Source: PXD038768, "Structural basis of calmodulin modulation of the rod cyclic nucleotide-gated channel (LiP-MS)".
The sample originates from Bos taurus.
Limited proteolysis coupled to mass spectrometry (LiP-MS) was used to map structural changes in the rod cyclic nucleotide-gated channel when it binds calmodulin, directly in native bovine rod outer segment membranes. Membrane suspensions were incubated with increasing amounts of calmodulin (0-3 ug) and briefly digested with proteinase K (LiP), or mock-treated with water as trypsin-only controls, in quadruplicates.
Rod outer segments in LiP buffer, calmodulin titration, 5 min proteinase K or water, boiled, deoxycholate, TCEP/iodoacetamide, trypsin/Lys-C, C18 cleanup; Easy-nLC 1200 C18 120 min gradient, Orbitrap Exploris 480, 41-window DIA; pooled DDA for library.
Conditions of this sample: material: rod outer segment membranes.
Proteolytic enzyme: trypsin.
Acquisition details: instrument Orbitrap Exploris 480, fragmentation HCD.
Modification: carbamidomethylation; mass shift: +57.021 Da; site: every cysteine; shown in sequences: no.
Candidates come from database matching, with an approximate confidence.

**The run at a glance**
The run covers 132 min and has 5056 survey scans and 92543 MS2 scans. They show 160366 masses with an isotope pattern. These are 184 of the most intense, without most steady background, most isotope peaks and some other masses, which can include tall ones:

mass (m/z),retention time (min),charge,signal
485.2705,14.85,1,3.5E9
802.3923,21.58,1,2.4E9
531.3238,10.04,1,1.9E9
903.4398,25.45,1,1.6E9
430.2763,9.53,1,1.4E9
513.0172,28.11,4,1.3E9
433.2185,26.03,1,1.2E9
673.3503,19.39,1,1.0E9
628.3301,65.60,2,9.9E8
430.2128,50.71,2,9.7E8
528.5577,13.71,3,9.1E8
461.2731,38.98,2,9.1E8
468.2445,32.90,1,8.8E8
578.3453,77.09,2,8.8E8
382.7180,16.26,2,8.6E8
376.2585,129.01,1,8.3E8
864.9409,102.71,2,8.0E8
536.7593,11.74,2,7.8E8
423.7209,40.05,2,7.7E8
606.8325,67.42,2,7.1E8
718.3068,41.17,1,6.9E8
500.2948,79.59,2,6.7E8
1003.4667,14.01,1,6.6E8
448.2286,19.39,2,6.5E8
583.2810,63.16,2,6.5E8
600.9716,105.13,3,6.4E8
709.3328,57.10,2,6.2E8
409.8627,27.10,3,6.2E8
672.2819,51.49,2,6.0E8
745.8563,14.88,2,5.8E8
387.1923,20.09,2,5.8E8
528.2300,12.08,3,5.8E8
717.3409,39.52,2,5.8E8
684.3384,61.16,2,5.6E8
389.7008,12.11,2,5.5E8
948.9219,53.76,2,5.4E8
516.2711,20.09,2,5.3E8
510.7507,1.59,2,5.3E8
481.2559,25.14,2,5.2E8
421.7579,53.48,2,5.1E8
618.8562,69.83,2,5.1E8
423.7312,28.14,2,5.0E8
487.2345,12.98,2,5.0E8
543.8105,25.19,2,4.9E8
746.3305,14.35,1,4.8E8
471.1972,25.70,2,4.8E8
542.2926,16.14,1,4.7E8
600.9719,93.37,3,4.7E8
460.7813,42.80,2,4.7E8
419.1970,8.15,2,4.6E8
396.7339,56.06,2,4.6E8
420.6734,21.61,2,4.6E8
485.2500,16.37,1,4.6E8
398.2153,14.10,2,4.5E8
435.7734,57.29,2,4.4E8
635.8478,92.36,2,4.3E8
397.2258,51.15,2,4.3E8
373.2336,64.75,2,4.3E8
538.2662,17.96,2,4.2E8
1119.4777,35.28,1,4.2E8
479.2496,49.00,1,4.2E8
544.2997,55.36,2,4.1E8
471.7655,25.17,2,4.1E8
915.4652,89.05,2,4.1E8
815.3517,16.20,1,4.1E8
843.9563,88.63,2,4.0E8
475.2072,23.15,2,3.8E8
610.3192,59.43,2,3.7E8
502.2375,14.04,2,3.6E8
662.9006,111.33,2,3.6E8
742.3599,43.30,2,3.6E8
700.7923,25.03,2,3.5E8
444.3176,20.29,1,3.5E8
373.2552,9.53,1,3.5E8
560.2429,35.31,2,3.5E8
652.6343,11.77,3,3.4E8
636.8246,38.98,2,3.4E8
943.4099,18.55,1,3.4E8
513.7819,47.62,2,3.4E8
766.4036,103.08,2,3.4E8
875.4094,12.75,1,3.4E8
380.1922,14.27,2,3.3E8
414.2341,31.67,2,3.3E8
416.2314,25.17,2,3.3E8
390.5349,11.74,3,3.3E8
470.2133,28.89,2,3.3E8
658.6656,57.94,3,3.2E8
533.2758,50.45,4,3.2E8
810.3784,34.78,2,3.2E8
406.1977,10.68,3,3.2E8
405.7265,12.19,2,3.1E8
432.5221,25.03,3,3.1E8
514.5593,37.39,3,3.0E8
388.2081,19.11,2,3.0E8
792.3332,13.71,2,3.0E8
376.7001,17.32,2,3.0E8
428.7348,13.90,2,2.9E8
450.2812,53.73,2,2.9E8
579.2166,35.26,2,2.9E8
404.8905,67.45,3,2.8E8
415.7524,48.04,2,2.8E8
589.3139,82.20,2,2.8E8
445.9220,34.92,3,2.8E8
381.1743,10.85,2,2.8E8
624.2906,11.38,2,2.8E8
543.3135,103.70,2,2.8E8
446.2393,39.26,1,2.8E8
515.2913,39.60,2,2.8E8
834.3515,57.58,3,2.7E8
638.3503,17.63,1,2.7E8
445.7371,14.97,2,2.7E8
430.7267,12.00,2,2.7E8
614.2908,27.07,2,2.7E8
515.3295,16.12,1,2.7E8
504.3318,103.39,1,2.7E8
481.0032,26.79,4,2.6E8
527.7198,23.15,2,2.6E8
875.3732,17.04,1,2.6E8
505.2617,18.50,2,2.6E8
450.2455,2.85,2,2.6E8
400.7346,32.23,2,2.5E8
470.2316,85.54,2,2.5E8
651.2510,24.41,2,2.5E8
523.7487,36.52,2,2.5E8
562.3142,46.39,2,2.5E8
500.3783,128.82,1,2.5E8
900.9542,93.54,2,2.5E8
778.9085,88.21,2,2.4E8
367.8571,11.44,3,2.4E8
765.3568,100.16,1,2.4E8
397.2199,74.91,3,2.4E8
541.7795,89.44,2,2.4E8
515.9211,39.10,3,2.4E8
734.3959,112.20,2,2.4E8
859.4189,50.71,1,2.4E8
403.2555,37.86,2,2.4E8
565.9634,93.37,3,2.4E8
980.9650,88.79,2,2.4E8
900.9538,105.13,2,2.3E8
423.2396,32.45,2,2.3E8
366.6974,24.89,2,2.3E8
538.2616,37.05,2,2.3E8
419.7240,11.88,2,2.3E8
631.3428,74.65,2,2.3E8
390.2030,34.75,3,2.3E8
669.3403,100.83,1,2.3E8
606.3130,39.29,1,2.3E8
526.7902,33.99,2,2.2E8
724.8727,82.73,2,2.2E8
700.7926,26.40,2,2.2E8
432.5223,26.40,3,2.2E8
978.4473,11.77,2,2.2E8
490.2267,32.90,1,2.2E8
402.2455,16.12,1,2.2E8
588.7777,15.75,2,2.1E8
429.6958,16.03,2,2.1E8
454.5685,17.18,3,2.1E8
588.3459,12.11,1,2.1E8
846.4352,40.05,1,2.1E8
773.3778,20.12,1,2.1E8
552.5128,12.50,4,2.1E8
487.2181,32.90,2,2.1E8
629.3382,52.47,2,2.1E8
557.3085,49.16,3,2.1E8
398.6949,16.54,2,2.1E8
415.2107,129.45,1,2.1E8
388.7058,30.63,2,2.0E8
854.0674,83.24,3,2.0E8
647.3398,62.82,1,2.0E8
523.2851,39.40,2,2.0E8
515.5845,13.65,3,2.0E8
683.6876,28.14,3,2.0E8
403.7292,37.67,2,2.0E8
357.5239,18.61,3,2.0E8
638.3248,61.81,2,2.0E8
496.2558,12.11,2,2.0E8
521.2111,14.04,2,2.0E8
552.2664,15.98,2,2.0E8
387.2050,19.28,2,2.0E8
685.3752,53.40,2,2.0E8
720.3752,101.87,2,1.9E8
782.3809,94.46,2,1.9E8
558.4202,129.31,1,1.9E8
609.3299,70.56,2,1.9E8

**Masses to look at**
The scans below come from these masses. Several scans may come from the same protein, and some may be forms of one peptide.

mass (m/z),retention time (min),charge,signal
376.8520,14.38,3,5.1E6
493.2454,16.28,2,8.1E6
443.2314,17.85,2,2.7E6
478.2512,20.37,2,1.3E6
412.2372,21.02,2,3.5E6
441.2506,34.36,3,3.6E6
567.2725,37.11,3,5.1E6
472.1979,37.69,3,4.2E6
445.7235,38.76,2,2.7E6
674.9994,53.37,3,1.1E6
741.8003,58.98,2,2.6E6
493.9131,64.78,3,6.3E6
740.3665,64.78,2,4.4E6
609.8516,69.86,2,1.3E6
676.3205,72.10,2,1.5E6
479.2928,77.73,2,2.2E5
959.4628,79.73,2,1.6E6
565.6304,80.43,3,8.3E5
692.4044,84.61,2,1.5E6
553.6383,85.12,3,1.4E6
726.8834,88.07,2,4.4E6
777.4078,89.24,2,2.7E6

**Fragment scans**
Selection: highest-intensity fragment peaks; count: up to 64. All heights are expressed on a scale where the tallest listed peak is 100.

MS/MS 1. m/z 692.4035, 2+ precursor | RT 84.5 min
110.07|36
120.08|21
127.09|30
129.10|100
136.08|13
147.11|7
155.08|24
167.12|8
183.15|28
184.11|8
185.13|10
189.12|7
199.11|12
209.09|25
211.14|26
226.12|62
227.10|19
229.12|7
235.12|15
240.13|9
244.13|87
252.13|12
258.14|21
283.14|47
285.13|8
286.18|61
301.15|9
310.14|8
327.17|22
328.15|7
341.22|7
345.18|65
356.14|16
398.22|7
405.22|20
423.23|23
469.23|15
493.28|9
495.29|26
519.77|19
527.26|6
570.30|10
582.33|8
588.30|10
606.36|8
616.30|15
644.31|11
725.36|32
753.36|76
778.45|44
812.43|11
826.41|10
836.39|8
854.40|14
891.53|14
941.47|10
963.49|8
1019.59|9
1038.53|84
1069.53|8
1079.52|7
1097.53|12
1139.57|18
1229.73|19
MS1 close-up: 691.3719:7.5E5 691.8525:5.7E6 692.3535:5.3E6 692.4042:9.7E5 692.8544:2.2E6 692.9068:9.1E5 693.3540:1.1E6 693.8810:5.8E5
Fragment annotation: {"y1": 147.11, "y3": 341.22, "y5": 495.29, "y6": 582.33, "y8": 778.45, "y9": 891.53, "y10": 1019.59, "y12": 1229.73, "b2": 155.08, "b3": 252.13, "b5": 493.28, "b6": 606.36, "y1-H2O": 129.10, "a2": 127.09}
Candidate: GPPLQIPVSPGPPK (confident)
Protein: Endoplasmic reticulum junction formation protein lunapark (LNPK, F6RBJ1)

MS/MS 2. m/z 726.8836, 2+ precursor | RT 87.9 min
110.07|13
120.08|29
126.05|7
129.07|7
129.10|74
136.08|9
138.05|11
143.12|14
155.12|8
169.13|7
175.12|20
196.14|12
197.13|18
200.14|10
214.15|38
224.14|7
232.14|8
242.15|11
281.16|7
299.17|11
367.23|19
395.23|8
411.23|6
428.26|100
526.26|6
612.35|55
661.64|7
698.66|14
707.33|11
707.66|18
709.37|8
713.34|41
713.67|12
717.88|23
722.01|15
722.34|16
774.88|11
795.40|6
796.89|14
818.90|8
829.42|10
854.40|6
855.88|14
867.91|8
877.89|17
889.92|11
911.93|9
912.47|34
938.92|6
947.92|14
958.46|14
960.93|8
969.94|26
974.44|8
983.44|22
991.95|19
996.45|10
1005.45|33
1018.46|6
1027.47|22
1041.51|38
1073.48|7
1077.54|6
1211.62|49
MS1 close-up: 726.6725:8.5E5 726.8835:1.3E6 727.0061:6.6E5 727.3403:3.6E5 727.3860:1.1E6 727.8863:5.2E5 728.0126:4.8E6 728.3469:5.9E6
Fragment annotation: {"y1": 175.12, "y2": 232.14, "y4": 428.26, "y6": 612.35, "y8": 912.47, "y9": 1041.51, "y11": 1211.62, "b2": 242.15, "b3": 299.17, "y4-NH3": 411.23, "b2-H2O": 224.14, "b3-H2O": 281.16, "b4-NH3": 395.23, "b6-H2O": 709.37, "a2": 214.15, "prec-H2O^2+": 717.88}
Candidate: QIGIEWNPSPVGR (confident)
Protein: Cytochrome c oxidase subunit 7B, mitochondrial (COX7B, P13183)

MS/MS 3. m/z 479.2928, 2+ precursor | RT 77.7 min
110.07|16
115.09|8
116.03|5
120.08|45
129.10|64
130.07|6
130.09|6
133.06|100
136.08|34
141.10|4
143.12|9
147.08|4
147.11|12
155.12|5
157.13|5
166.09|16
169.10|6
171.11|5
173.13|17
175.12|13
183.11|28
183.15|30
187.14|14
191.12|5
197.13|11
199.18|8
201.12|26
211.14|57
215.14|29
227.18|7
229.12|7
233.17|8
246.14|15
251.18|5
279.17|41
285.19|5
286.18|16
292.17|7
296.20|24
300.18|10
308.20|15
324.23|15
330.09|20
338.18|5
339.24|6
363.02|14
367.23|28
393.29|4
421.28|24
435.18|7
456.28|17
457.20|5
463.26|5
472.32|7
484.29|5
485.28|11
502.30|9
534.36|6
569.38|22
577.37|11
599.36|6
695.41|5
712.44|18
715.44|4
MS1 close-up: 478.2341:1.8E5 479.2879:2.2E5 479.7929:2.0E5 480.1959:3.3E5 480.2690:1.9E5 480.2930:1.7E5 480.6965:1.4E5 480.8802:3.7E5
Fragment annotation: {"y1": 133.06, "y2": 246.14, "y4": 456.28, "b2": 292.17, "b4": 502.30, "b5": 599.36, "b5^2+": 300.18, "b6": 712.44, "y1-NH3": 116.03, "y2-NH3": 229.12, "b4-H2O": 484.29, "b4-NH3": 485.28, "b6-NH3": 695.41, "internal-PLP": 308.20, "internal-LPL": 324.23, "internal-KPL": 339.24, "internal-PLPL": 421.28, "internal-PLPLI": 534.36, "imm. Y": 136.08}
Candidate: YKPLPLIN (confident)
Protein: Phosphatidylinositol-3-phosphatase SAC1 (SACM1L, A6QL88)

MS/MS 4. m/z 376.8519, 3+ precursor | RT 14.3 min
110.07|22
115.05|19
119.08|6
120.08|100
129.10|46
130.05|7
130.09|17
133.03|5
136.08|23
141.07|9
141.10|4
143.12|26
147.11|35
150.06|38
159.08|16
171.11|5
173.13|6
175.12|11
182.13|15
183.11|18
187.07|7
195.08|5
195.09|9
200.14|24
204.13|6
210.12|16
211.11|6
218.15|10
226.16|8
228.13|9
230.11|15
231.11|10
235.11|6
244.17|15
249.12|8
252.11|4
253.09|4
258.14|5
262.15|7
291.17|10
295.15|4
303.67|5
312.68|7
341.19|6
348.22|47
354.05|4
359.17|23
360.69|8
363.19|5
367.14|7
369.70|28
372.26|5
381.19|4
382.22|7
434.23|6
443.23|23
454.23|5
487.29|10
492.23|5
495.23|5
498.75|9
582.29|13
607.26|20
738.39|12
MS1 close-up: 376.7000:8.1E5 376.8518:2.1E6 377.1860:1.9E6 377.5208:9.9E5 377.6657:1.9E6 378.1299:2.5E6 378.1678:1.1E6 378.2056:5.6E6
Fragment annotation: {"y1": 147.11, "y2": 244.17, "y3": 372.26, "y4": 487.29, "y5^2+": 312.68, "y6^2+": 341.19, "y7": 738.39, "y7^2+": 369.70, "y8^2+": 443.23, "b2": 115.05, "y1-H2O": 129.10, "y1-NH3": 130.09, "y2-H2O": 226.16, "y5-H2O^2+": 303.67, "y7-H2O^2+": 360.69, "y8-H2O^2+": 434.23, "y9-H2O^2+": 498.75, "internal-GGH": 252.11, "internal-GGHD": 367.14, "internal-HDK": 381.19, "imm. H": 110.07, "imm. F": 120.08}
Candidate: GGEFGGHDKPK (confident)
Protein: Vesicular inhibitory amino acid transporter (SLC32A1, G3N354)

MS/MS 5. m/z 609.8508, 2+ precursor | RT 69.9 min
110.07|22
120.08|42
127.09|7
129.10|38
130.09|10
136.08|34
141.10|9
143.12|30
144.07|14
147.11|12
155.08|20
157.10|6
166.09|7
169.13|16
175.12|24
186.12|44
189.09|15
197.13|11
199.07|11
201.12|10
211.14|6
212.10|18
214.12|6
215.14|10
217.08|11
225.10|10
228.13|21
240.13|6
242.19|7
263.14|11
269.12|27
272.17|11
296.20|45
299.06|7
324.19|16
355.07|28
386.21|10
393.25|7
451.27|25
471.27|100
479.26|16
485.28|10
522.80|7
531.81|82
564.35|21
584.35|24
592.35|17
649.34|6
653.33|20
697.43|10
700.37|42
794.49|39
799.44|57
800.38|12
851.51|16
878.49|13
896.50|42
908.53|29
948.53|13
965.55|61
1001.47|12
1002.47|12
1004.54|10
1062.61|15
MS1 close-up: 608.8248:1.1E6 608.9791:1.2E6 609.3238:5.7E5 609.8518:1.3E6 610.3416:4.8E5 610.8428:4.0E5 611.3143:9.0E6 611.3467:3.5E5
Fragment annotation: {"y1": 175.12, "y5": 471.27, "y6": 584.35, "y7": 697.43, "y8": 794.49, "y9": 851.51, "y10": 908.53, "y11": 965.55, "y12": 1062.61, "y12^2+": 531.81, "b2": 157.10, "y11-NH3": 948.53, "a2": 129.10, "internal-PGG": 212.10, "internal-PAA": 240.13, "internal-PGGG": 269.12, "internal-PGGGPL": 479.26}
Candidate: GVPGGGPLLPAAGR (confident)
Protein: Neuroligin 2 (NLGN2, F1N104)

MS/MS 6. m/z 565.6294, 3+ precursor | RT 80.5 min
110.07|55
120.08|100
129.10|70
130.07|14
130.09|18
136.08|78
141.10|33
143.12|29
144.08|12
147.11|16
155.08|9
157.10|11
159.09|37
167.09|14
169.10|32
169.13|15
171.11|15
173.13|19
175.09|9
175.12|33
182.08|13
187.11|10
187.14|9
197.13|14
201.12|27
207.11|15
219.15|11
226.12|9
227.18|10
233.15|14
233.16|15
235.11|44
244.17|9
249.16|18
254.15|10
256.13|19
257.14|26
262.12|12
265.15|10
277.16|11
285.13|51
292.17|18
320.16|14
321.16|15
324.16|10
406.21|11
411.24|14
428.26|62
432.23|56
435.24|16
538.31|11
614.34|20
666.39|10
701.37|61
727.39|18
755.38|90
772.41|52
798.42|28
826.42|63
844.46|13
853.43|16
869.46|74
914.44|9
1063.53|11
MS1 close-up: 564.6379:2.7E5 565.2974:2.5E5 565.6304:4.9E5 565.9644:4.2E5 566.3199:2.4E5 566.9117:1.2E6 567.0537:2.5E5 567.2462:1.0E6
Fragment annotation: {"y1": 175.12, "y4": 428.26, "y5": 614.34, "y6": 701.37, "y7": 772.41, "y8": 869.46, "y8^2+": 435.24, "b3": 432.23, "b4^2+": 265.15, "b6": 755.38, "b7": 826.42, "y4-NH3": 411.24, "b2-NH3^2+": 144.08, "b10-H2O": 1063.53, "a6": 727.39, "a7": 798.42, "internal-GV-CO": 129.10, "internal-AP-CO": 141.10, "internal-PG": 155.08, "internal-GV": 157.10, "internal-AP": 169.10, "internal-QP": 226.12, "internal-PGV": 254.15, "internal-PAS": 256.13, "internal-PPE": 324.16, "imm. F": 120.08, "imm. W": 159.09}
Candidate: RFQPPEAPASWPGVR (confident)
Protein: Neuroligin 2 (NLGN2, F1N104)

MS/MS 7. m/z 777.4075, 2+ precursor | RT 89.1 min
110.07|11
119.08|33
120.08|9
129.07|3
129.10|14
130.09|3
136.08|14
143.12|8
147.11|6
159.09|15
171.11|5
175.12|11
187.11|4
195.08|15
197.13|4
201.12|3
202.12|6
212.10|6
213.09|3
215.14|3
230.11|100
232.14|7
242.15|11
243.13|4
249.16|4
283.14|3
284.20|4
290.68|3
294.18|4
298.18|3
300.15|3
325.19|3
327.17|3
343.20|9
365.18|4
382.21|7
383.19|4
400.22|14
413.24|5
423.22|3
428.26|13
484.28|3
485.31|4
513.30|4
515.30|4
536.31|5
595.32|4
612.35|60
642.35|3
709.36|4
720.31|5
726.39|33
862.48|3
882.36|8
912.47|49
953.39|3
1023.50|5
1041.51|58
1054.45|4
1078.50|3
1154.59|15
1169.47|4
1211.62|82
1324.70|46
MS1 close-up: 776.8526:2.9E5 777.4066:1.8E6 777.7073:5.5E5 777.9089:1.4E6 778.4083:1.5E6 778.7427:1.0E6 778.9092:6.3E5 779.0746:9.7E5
Compared with scan 2, the neutral mass is about 101.05 Da heavier. Recurring here: scan 2's y1, y2, y4, y6, y8, y9 and y11. Moved by the same mass: that scan's b2 to 343.20 (b3 here), b3 to 400.22 (b4 here).
Fragment annotation: {"y1": 175.12, "y2": 232.14, "y4": 428.26, "y5": 515.30, "y6": 612.35, "y7": 726.39, "y8": 912.47, "y9": 1041.51, "y10": 1154.59, "y11": 1211.62, "y12": 1324.70, "b2": 230.11, "b3": 343.20, "b4": 400.22, "b5": 513.30, "b6": 642.35, "y6-NH3": 595.32, "y7-NH3": 709.36, "y9-H2O": 1023.50, "b2-H2O": 212.10, "b2-NH3": 213.09, "b3-H2O": 325.19, "b4-H2O": 382.21, "b4-NH3": 383.19, "a2": 202.12, "a5": 485.31, "internal-IG-CO": 143.12, "internal-IG": 171.11, "internal-PV": 197.13, "internal-IE-CO": 215.14, "internal-QI": 242.15, "internal-IE": 243.13, "internal-IGI": 284.20, "internal-GIE": 300.15, "internal-IGIE": 413.24, "imm. W": 159.09}
Candidate: TQIGIEWNPSPVGR (confident)
Protein: Cytochrome c oxidase subunit 7B, mitochondrial (COX7B, P13183)

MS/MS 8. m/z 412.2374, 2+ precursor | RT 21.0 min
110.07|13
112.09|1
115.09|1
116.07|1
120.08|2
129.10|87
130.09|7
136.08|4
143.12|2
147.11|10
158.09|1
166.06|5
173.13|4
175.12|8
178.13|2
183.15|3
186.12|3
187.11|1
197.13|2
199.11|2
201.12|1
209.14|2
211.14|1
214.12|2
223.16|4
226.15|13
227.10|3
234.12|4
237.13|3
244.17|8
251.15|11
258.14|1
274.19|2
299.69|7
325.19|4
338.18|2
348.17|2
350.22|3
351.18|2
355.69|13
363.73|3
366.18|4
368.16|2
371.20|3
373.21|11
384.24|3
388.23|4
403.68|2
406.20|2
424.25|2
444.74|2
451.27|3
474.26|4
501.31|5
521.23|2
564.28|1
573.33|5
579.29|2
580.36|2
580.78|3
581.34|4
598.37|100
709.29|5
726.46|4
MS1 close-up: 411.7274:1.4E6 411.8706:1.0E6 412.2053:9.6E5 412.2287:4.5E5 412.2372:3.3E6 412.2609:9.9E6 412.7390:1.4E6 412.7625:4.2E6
Fragment annotation: {"y1": 147.11, "y3": 373.21, "y4": 474.26, "y5": 573.33, "y6^2+": 355.69, "b2": 251.15, "b3": 350.22, "b4": 451.27, "y1-H2O": 129.10, "y1-NH3": 130.09, "y2-H2O": 258.14, "a2": 223.16, "imm. H": 110.07}
Candidate: LHVTPEK (confident)
Protein: Phosphatidylinositol-3-phosphatase SAC1 (SACM1L, A6QL88)

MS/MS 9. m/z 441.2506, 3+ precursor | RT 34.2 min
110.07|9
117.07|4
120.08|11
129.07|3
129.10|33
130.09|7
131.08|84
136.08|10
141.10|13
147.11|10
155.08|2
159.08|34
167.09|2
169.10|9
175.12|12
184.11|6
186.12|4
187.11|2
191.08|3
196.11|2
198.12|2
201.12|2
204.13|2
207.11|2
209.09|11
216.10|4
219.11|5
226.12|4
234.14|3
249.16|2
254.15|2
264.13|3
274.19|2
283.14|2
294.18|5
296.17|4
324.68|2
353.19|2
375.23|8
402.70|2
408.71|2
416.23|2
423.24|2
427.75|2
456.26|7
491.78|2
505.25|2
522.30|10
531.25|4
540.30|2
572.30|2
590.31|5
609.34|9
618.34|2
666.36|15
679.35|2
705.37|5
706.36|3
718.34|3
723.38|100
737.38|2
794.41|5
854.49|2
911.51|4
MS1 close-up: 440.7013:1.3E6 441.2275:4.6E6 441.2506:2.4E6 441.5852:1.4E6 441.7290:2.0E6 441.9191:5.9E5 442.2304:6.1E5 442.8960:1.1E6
Fragment annotation: {"y1": 147.11, "y2": 294.18, "y3^2+": 204.13, "y7": 854.49, "y7^2+": 427.75, "y8": 911.51, "y8^2+": 456.26, "b7": 679.35, "b8^2+": 408.71, "y1-H2O": 129.10, "y1-NH3": 130.09, "b5-NH3^2+": 226.12, "imm. H": 110.07, "imm. F": 120.08}
Candidate: ANKPGPNHVIFK (possible)

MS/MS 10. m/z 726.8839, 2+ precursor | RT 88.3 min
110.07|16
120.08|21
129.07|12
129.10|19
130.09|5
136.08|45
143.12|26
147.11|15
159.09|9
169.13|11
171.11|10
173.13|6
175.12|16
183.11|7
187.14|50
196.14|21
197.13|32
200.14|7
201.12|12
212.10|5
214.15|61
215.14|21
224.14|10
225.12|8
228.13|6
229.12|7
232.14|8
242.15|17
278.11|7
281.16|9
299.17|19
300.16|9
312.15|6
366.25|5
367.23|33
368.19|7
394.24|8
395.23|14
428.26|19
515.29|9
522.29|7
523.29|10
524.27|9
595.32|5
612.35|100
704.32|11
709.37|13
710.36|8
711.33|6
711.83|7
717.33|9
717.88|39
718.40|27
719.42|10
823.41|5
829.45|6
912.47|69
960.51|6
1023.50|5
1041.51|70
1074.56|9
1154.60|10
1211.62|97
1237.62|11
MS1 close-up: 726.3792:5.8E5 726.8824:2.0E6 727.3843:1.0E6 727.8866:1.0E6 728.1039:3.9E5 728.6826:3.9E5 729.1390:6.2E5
The same precursor as scan 2 and at about the same time. Shared peaks include that scan's b3, y1, y2, y4, y6, y8, y9 and y11.
Fragment annotation: {"y1": 175.12, "y2": 232.14, "y4": 428.26, "y5": 515.29, "y6": 612.35, "y8": 912.47, "y9": 1041.51, "y10": 1154.60, "y11": 1211.62, "b2": 242.15, "b3": 299.17, "y6-NH3": 595.32, "y9-H2O": 1023.50, "b2-H2O": 224.14, "b2-NH3": 225.12, "b3-H2O": 281.16, "b4-H2O": 394.24, "b4-NH3": 395.23, "b5-H2O": 523.29, "b5-NH3": 524.27, "b6-H2O": 709.37, "b7-H2O": 823.41, "a2": 214.15, "prec-H2O^2+": 717.88, "internal-IG-CO": 143.12, "internal-PV-CO": 169.13, "internal-IG": 171.11, "internal-PV": 197.13, "internal-NP": 212.10, "internal-GIE": 300.16, "imm. W": 159.09}
Candidate: QIGIEWNPSPVGR (confident)
Protein: Cytochrome c oxidase subunit 7B, mitochondrial (COX7B, P13183)

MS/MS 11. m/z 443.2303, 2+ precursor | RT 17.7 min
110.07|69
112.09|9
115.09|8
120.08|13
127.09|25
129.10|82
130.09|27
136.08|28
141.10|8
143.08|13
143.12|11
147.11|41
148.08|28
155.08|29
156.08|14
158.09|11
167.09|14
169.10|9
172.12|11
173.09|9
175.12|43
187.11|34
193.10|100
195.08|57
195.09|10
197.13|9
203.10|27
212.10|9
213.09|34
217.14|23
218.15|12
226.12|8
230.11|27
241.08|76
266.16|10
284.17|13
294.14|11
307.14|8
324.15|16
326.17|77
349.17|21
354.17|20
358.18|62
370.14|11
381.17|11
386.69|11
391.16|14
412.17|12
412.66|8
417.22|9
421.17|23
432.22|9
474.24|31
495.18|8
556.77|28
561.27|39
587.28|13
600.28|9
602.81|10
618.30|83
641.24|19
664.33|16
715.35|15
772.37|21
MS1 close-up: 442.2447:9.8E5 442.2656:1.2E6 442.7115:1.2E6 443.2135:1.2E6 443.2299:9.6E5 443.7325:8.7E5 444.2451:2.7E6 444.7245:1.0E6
Fragment annotation: {"y1": 175.12, "y5": 417.22, "y6": 474.24, "y7": 561.27, "y8": 618.30, "y9": 715.35, "y9^2+": 358.18, "y10": 772.37, "y10^2+": 386.69, "y1-NH3": 158.09, "y8-H2O": 600.28, "y9-H2O^2+": 349.17, "a2": 143.12, "internal-GPG": 212.10, "imm. R-NH3": 112.09}
Candidate: LGPGSGGGGAR (confident)
Protein: Transmembrane protein 11, mitochondrial (TMEM11, A5D7N3)

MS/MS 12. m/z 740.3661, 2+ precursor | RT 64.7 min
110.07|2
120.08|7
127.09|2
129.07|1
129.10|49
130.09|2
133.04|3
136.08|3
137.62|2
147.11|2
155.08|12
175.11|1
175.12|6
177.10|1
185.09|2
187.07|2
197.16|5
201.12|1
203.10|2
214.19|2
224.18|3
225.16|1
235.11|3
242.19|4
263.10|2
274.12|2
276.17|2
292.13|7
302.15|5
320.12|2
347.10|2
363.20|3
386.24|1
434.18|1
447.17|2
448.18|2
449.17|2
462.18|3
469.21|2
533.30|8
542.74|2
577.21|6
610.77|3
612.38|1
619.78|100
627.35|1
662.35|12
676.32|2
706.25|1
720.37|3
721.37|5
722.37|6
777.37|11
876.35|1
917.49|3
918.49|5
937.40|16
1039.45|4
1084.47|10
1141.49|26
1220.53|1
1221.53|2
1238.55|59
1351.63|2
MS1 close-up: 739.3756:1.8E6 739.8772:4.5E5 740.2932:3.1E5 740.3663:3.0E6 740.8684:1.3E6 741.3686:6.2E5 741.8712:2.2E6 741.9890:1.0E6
Fragment annotation: {"y1": 175.12, "y2": 276.17, "y3": 363.20, "y5": 533.30, "y6": 662.35, "y7": 777.37, "y8": 937.40, "y8^2+": 469.21, "y9": 1084.47, "y9^2+": 542.74, "y10": 1141.49, "y11": 1238.55, "y11^2+": 619.78, "y12": 1351.63, "y12^2+": 676.32, "b2": 242.19, "y11-H2O": 1220.53, "y11-NH3": 1221.53, "y11-H2O^2+": 610.77, "b2-H2O": 224.18, "b2-NH3": 225.16, "a2": 214.19, "internal-PG-CO": 127.09, "internal-PG": 155.08, "internal-EG": 187.07, "internal-LS": 201.12, "internal-PGF": 302.15, "internal-PGFC": 462.18, "internal-PGFCD": 577.21, "internal-PGFCDE": 706.25, "imm. F": 120.08, "imm. C(cam)": 133.04}
Candidate: KIPGFCDEGLSTR (confident)
Protein: Serine incorporator 3 (SERINC3, A4FUZ5)

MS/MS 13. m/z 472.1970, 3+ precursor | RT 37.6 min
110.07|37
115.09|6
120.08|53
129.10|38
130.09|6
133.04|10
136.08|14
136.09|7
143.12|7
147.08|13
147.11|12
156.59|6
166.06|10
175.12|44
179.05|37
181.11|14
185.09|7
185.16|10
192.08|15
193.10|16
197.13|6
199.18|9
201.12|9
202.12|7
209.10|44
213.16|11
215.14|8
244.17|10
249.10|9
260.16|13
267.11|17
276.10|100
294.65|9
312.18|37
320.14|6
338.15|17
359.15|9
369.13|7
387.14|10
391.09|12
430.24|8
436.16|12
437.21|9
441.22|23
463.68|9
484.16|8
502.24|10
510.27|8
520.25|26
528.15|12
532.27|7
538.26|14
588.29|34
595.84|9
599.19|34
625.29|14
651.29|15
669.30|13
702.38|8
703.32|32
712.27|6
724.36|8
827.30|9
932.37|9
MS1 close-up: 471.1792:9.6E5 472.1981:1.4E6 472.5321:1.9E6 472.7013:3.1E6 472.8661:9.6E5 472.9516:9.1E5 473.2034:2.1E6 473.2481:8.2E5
Fragment annotation: {"y1": 175.12, "y2": 312.18, "y2^2+": 156.59, "y3": 441.22, "y4": 588.29, "y4^2+": 294.65, "y5": 703.32, "b2": 209.10, "b3": 369.13, "b4": 484.16, "b5": 599.19, "b6": 712.27, "b7": 827.30, "a2": 181.11, "internal-CDD": 391.09, "internal-HCDD": 528.15, "imm. H": 110.07, "imm. F": 120.08, "imm. C(cam)": 133.04}
Candidate: AHCDDLDFEHR (confident)
Protein: Vesicular inhibitory amino acid transporter (SLC32A1, G3N354)

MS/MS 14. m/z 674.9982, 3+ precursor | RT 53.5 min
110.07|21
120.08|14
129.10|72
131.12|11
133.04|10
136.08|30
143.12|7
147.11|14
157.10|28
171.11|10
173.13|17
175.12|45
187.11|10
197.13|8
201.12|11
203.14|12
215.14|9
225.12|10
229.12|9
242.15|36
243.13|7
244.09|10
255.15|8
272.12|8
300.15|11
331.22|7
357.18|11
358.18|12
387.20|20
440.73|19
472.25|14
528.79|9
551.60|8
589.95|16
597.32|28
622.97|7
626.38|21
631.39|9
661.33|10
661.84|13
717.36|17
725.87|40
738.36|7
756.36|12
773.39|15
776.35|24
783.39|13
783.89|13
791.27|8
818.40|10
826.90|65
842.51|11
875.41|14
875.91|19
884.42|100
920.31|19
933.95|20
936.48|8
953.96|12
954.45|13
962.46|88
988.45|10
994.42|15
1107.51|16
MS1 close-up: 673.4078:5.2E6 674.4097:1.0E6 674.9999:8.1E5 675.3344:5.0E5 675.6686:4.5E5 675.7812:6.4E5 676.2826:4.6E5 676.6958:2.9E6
Fragment annotation: {"y1": 175.12, "y2": 331.22, "y6": 773.39, "y6^2+": 387.20, "y8^2+": 472.25, "y9^2+": 528.79, "y10^2+": 597.32, "y11^2+": 661.84, "y12^2+": 725.87, "y13^2+": 783.39, "y14^2+": 826.90, "y15^2+": 884.42, "y15^3+": 589.95, "y16^2+": 933.95, "y16^3+": 622.97, "y17^2+": 962.46, "b2": 157.10, "y6-NH3": 756.36, "y12-NH3^2+": 717.36, "y14-NH3^2+": 818.40, "y15-H2O^2+": 875.41, "y15-NH3^2+": 875.91, "a2": 129.10, "internal-LG-CO": 143.12, "internal-LG": 171.11, "internal-DQ": 244.09, "internal-GVD": 272.12, "imm. H": 110.07, "y13^2+ iso1": 783.89}
Candidate: VGVDSDQEHLGIPESERR (confident)
Protein: Sodium/hydrogen exchanger (SLC9A6, A7MB44)

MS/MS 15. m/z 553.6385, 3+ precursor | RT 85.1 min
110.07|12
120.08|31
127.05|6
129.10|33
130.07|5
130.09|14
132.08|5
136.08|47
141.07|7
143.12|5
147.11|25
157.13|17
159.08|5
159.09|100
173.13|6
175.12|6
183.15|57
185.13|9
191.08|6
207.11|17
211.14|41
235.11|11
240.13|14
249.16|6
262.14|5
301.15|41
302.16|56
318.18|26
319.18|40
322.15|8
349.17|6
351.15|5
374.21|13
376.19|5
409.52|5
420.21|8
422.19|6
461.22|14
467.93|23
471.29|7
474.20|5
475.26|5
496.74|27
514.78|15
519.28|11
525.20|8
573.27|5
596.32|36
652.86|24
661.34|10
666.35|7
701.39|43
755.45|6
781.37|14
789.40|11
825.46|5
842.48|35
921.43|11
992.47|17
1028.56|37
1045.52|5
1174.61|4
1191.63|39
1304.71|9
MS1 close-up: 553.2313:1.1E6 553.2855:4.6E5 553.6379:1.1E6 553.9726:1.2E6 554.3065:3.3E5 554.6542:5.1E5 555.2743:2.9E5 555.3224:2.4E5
Fragment annotation: {"y1": 147.11, "y4": 471.29, "y6": 755.45, "y7": 842.48, "y8": 1028.56, "y8^2+": 514.78, "y9": 1191.63, "y9^2+": 596.32, "y10": 1304.71, "y10^2+": 652.86, "y11^2+": 701.39, "y11^3+": 467.93, "y1-H2O": 129.10, "y1-NH3": 130.09, "y7-NH3": 825.46, "y9-NH3": 1174.61, "b2-H2O": 127.05, "b3-H2O": 240.13, "internal-IP-CO": 183.15, "internal-IP": 211.14, "internal-PLY": 374.21, "imm. Y": 136.08, "imm. W": 159.09}
Candidate: GSIPLYWSQRPNLK (confident)
Protein: Phosphatidylinositol-3-phosphatase SAC1 (SACM1L, A6QL88)

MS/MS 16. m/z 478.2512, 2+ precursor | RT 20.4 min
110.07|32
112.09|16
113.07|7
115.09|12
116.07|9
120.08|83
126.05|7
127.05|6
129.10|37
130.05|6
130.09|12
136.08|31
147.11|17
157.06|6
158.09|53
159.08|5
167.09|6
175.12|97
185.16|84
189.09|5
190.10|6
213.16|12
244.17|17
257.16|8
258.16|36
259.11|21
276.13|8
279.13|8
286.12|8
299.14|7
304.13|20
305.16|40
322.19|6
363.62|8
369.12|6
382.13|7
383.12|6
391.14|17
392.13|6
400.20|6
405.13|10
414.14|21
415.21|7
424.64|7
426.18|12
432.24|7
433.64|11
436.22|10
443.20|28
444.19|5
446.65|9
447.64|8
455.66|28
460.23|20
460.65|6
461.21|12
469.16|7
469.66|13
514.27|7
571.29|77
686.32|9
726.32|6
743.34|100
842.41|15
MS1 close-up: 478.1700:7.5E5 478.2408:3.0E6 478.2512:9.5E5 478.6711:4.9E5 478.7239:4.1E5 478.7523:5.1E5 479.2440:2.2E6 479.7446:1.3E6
Fragment annotation: {"y1": 175.12, "y4": 514.27, "y5": 571.29, "y6": 686.32, "y7": 743.34, "y8": 842.41, "b2": 213.16, "y1-NH3": 158.09, "y3-NH3": 400.20, "y7-NH3": 726.32, "a2": 185.16, "imm. R-NH3": 112.09}
Candidate: LVGDGPQNR (confident)
Protein: Endoplasmic reticulum junction formation protein lunapark (LNPK, F6RBJ1)

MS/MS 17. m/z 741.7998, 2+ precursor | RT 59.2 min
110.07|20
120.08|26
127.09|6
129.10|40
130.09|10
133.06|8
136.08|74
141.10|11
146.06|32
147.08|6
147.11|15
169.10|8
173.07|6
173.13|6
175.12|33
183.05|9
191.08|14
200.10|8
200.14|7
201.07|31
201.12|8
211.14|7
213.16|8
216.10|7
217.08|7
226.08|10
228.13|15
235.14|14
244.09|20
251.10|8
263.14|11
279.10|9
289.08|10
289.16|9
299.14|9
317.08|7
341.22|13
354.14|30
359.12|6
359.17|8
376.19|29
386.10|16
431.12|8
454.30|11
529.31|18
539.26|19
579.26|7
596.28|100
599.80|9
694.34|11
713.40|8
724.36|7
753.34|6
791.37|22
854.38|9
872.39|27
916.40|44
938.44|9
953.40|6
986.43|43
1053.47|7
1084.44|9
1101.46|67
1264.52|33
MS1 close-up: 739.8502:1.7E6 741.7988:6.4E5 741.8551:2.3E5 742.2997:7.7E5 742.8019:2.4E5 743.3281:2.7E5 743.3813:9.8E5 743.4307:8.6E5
Fragment annotation: nothing assigned
Candidate: unknown

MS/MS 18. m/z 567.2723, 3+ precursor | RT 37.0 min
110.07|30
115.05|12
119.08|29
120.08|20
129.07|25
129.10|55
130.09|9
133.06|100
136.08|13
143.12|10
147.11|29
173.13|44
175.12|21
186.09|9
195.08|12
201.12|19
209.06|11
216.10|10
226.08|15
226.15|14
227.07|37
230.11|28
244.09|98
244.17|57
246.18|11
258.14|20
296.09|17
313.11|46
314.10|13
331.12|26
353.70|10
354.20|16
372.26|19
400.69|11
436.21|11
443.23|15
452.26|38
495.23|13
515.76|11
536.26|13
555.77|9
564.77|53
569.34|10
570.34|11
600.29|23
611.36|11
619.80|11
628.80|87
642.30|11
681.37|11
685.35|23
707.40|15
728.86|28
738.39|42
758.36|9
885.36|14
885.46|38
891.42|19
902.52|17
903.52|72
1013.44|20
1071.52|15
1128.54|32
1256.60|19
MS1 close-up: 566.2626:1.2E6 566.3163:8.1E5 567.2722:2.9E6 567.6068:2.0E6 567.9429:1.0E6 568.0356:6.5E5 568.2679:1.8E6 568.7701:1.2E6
Relative to scan 4, the neutral mass is about 571.26 Da heavier. Recurring here: that scan's y1, y2, y3, y7 and y8^2+.
Fragment annotation: {"y1": 147.11, "y2": 244.17, "y3": 372.26, "y6": 681.37, "y7": 738.39, "y8": 885.46, "y8^2+": 443.23, "y10": 1071.52, "y10^2+": 536.26, "y11": 1128.54, "y11^2+": 564.77, "y12^2+": 600.29, "y13": 1256.60, "y13^2+": 628.80, "y14^2+": 685.35, "y15^2+": 728.86, "b2": 244.09, "b3": 331.12, "y1-H2O": 129.10, "y1-NH3": 130.09, "y2-H2O": 226.15, "y11-H2O^2+": 555.77, "y13-H2O^2+": 619.80, "b2-H2O": 226.08, "b2-NH3": 227.07, "b3-H2O": 313.11, "b3-NH3": 314.10, "a2": 216.10, "internal-GG": 115.05, "internal-GA": 129.07, "internal-SL-CO": 173.13, "internal-GAG": 186.09, "internal-SL": 201.12, "internal-SLG": 258.14, "imm. H": 110.07, "imm. F": 120.08}
Candidate: DQSLGAGGEFGGHDKPK (confident)
Protein: Vesicular inhibitory amino acid transporter (SLC32A1, G3N354)

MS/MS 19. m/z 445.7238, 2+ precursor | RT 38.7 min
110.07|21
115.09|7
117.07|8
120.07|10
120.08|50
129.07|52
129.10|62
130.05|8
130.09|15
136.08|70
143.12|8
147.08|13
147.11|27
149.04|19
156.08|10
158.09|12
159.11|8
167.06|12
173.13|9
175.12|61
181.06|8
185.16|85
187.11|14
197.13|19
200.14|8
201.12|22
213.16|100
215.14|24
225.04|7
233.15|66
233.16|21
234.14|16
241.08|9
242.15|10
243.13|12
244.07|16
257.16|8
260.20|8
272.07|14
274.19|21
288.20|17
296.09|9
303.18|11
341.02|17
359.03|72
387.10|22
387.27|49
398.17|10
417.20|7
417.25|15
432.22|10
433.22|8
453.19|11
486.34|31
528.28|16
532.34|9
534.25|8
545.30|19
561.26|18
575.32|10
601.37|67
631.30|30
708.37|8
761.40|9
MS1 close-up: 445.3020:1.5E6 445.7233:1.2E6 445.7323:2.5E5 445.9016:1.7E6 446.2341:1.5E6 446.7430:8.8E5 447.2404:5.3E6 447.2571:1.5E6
Fragment annotation: {"y1": 175.12, "y2": 274.19, "y3": 387.27, "y4": 486.34, "y5": 601.37, "y6": 761.40, "y1-NH3": 158.09, "y2-NH3": 257.16, "b2-H2O": 272.07, "b3-H2O": 387.10}
Candidate: ECDVLVR (confident)
Protein: Serine incorporator 3 (SERINC3, A4FUZ5)

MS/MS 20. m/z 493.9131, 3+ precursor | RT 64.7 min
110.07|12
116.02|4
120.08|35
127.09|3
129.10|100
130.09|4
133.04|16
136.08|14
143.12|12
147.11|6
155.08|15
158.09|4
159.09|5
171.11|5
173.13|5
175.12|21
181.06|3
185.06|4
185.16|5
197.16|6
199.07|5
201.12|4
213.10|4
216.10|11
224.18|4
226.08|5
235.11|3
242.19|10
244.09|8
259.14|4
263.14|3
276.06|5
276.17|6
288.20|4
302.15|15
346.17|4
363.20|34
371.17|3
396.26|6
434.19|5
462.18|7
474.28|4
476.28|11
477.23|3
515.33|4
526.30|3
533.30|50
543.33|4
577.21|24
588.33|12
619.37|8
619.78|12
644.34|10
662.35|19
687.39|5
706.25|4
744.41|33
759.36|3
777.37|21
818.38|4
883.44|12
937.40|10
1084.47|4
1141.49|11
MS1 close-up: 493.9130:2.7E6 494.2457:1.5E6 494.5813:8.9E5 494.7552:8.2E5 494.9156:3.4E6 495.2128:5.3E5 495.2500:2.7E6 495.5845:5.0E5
Same neutral mass as scan 12, in a different charge state and at about the same time. Recurring here: scan 12's y3, y5, y6, y7, y8, y9, y10 and y11^2+.
Fragment annotation: {"y1": 175.12, "y2": 276.17, "y3": 363.20, "y4": 476.28, "y5": 533.30, "y6": 662.35, "y7": 777.37, "y8": 937.40, "y9": 1084.47, "y10": 1141.49, "y11^2+": 619.78, "b2": 242.19, "b4": 396.26, "b5": 543.33, "b7": 818.38, "y1-NH3": 158.09, "y2-NH3": 259.14, "y3-NH3": 346.17, "y6-H2O": 644.34, "y7-H2O": 759.36, "b2-H2O": 224.18, "b5-NH3": 526.30, "a5": 515.33, "internal-PG-CO": 127.09, "internal-GL-CO": 143.12, "internal-PG": 155.08, "internal-GL": 171.11, "internal-LS-CO": 173.13, "internal-LS": 201.12, "internal-CD": 276.06, "internal-PGF": 302.15, "internal-PGFC": 462.18, "internal-PGFCD": 577.21, "internal-PGFCDE": 706.25, "imm. F": 120.08, "imm. C(cam)": 133.04}
Candidate: KIPGFCDEGLSTR (confident)
Protein: Serine incorporator 3 (SERINC3, A4FUZ5)

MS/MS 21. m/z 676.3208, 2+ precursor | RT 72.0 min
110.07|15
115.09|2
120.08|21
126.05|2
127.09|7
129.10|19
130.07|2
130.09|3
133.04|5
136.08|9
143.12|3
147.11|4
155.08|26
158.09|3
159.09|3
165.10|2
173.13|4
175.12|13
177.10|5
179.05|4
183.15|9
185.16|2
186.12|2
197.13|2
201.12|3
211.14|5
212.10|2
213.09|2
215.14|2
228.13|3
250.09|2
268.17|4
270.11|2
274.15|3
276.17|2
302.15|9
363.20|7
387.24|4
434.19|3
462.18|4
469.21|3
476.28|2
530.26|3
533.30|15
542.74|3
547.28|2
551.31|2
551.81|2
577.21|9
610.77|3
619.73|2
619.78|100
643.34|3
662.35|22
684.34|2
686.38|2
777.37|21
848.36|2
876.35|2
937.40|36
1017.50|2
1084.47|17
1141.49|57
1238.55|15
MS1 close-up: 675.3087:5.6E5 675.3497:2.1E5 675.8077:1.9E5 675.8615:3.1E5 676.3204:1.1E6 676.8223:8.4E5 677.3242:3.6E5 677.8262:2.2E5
Relative to scan 20, this peptide measures about 128.09 Da lighter. Shared peaks include scan 20's y4, y5, y6, y7, y8, y9, y10 and y11^2+. Moved by the same mass: that scan's b4 to 268.17 (b3 here).
Fragment annotation: {"y1": 175.12, "y2": 276.17, "y3": 363.20, "y4": 476.28, "y5": 533.30, "y6": 662.35, "y7": 777.37, "y8": 937.40, "y8^2+": 469.21, "y9": 1084.47, "y9^2+": 542.74, "y10": 1141.49, "y11": 1238.55, "y11^2+": 619.78, "b2": 211.14, "b3": 268.17, "b8": 876.35, "y1-NH3": 158.09, "y11-H2O^2+": 610.77, "a2": 183.15, "a8": 848.36, "internal-PG-CO": 127.09, "internal-PG": 155.08, "internal-LS-CO": 173.13, "internal-LS": 201.12, "internal-PGF": 302.15, "internal-PGFC": 462.18, "internal-PGFCD": 577.21, "imm. F": 120.08, "imm. C(cam)": 133.04}
Candidate: IPGFCDEGLSTR (confident)
Protein: Serine incorporator 3 (SERINC3, A4FUZ5)

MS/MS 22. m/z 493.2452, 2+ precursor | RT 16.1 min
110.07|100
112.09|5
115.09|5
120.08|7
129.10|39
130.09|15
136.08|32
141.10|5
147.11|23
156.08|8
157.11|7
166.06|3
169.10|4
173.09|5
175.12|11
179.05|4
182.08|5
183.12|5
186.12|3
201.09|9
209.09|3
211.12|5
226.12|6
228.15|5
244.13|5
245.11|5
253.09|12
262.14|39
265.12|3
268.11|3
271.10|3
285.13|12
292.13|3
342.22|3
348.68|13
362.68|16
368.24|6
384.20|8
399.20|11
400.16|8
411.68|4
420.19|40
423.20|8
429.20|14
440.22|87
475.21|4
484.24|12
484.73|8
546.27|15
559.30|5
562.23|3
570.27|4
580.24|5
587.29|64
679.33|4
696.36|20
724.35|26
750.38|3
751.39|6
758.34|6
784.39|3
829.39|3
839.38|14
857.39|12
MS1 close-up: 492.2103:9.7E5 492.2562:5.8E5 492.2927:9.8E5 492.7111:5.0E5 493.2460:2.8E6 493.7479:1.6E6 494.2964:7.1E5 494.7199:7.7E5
Fragment annotation: {"y1": 147.11, "y2": 262.14, "y3": 399.20, "y4": 546.27, "y6": 758.34, "y7": 829.39, "b2": 228.15, "b4": 440.22, "b5": 587.29, "b6": 724.35, "b6^2+": 362.68, "b7": 839.38, "b7^2+": 420.19, "y1-H2O": 129.10, "y1-NH3": 130.09, "y2-H2O": 244.13, "y2-NH3": 245.11, "b2-NH3": 211.12, "b4-NH3": 423.20, "b5-NH3": 570.27, "b7-NH3^2+": 411.68, "a5": 559.30, "a6": 696.36, "prec-H2O^2+": 484.24, "prec-NH3^2+": 484.73, "internal-AP-CO": 141.10, "internal-AP": 169.10, "internal-HD": 253.09, "internal-FH": 285.13, "internal-DFH": 400.16, "imm. H": 110.07, "imm. R-NH3": 112.09, "imm. F": 120.08}
Candidate: RAPDFHDK (confident)
Protein: Cytochrome c oxidase subunit 7B, mitochondrial (COX7B, P13183)

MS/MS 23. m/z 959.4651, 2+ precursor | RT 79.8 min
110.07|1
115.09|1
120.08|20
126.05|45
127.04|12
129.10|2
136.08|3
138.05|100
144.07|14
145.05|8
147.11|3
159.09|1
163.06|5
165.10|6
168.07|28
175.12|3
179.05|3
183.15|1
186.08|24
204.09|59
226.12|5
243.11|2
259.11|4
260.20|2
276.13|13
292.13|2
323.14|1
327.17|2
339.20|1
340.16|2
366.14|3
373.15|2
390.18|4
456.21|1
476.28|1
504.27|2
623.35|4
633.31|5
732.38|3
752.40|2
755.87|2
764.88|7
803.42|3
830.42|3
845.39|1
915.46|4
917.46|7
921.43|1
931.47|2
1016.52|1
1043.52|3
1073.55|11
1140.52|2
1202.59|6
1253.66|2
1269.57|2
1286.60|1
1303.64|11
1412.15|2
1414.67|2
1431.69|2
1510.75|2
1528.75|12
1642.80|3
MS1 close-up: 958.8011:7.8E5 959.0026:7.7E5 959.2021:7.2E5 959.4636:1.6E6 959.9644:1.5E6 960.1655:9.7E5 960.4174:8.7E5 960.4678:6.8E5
Fragment annotation: {"y1": 147.11, "y2": 260.20, "y4": 504.27, "y5": 633.31, "y6": 732.38, "y7": 803.42, "y8": 917.46, "y9": 1016.52, "y10": 1073.55, "y11": 1202.59, "y12": 1303.64, "y13": 1431.69, "y14": 1528.75, "y14^2+": 764.88, "y15": 1642.80, "b2": 276.13, "b3": 390.18, "y1-H2O": 129.10, "y12-NH3": 1286.60, "y14-H2O": 1510.75, "y14-H2O^2+": 755.87, "b2-NH3": 259.11, "b3-NH3": 373.15, "internal-PQT": 327.17, "internal-QNP": 340.16, "internal-PQTE": 456.21, "imm. F": 120.08}
Candidate: FQNPQTEGVNAVEDEIK (confident)
Protein: AP2-associated protein kinase 1 (AAK1, F1MH24)

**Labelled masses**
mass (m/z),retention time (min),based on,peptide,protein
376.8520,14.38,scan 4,GGEFGGHDKPK,SLC32A1
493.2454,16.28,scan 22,RAPDFHDK,COX7B
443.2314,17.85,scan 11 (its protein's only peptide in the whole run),LGPGSGGGGAR,TMEM11 (rests on one peptide)
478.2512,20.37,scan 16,LVGDGPQNR,LNPK
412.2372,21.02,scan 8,LHVTPEK,SACM1L
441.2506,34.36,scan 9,ANKPGPNHVIFK (only a guess),-
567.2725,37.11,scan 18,DQSLGAGGEFGGHDKPK,SLC32A1
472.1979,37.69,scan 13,AHCDDLDFEHR,SLC32A1
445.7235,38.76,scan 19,ECDVLVR,SERINC3
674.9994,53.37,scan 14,VGVDSDQEHLGIPESERR,SLC9A6
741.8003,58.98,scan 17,not assigned,-
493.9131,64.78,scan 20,KIPGFCDEGLSTR,SERINC3
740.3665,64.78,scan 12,KIPGFCDEGLSTR,SERINC3
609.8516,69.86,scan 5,GVPGGGPLLPAAGR,NLGN2
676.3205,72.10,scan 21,IPGFCDEGLSTR,SERINC3
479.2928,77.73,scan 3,YKPLPLIN,SACM1L
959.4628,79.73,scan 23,FQNPQTEGVNAVEDEIK,AAK1
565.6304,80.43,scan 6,RFQPPEAPASWPGVR,NLGN2
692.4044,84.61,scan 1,GPPLQIPVSPGPPK,LNPK
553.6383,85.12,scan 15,GSIPLYWSQRPNLK,SACM1L
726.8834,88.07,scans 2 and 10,QIGIEWNPSPVGR,COX7B
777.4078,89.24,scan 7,TQIGIEWNPSPVGR,COX7B

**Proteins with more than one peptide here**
- Scans 1 and 16: 2 peptides of Endoplasmic reticulum junction formation protein lunapark (LNPK, F6RBJ1). These scans cover residues 186-199 and 263-271 of its 446 residues.
- Scans 2, 7, 10 and 22: 3 peptides of Cytochrome c oxidase subunit 7B, mitochondrial (COX7B, P13183). These scans cover residues 29-36 and 58-71 of its 80 residues.
- Scans 3, 8 and 15: 3 peptides of Phosphatidylinositol-3-phosphatase SAC1 (SACM1L, A6QL88). These scans cover residues 11-17 and 258-279 of its 587 residues.
- Scans 4, 13 and 18: 3 peptides of Vesicular inhibitory amino acid transporter (SLC32A1, G3N354). These scans cover residues 45-55 and 100-116 of its 526 residues.
- Scans 5 and 6: 2 peptides of Neuroligin 2 (NLGN2, F1N104). These scans cover residues 83-97 and 729-742 of its 843 residues.
- Scans 12, 19, 20 and 21: 3 peptides of Serine incorporator 3 (SERINC3, A4FUZ5). These scans cover residues 67-79 and 87-93 of its 472 residues.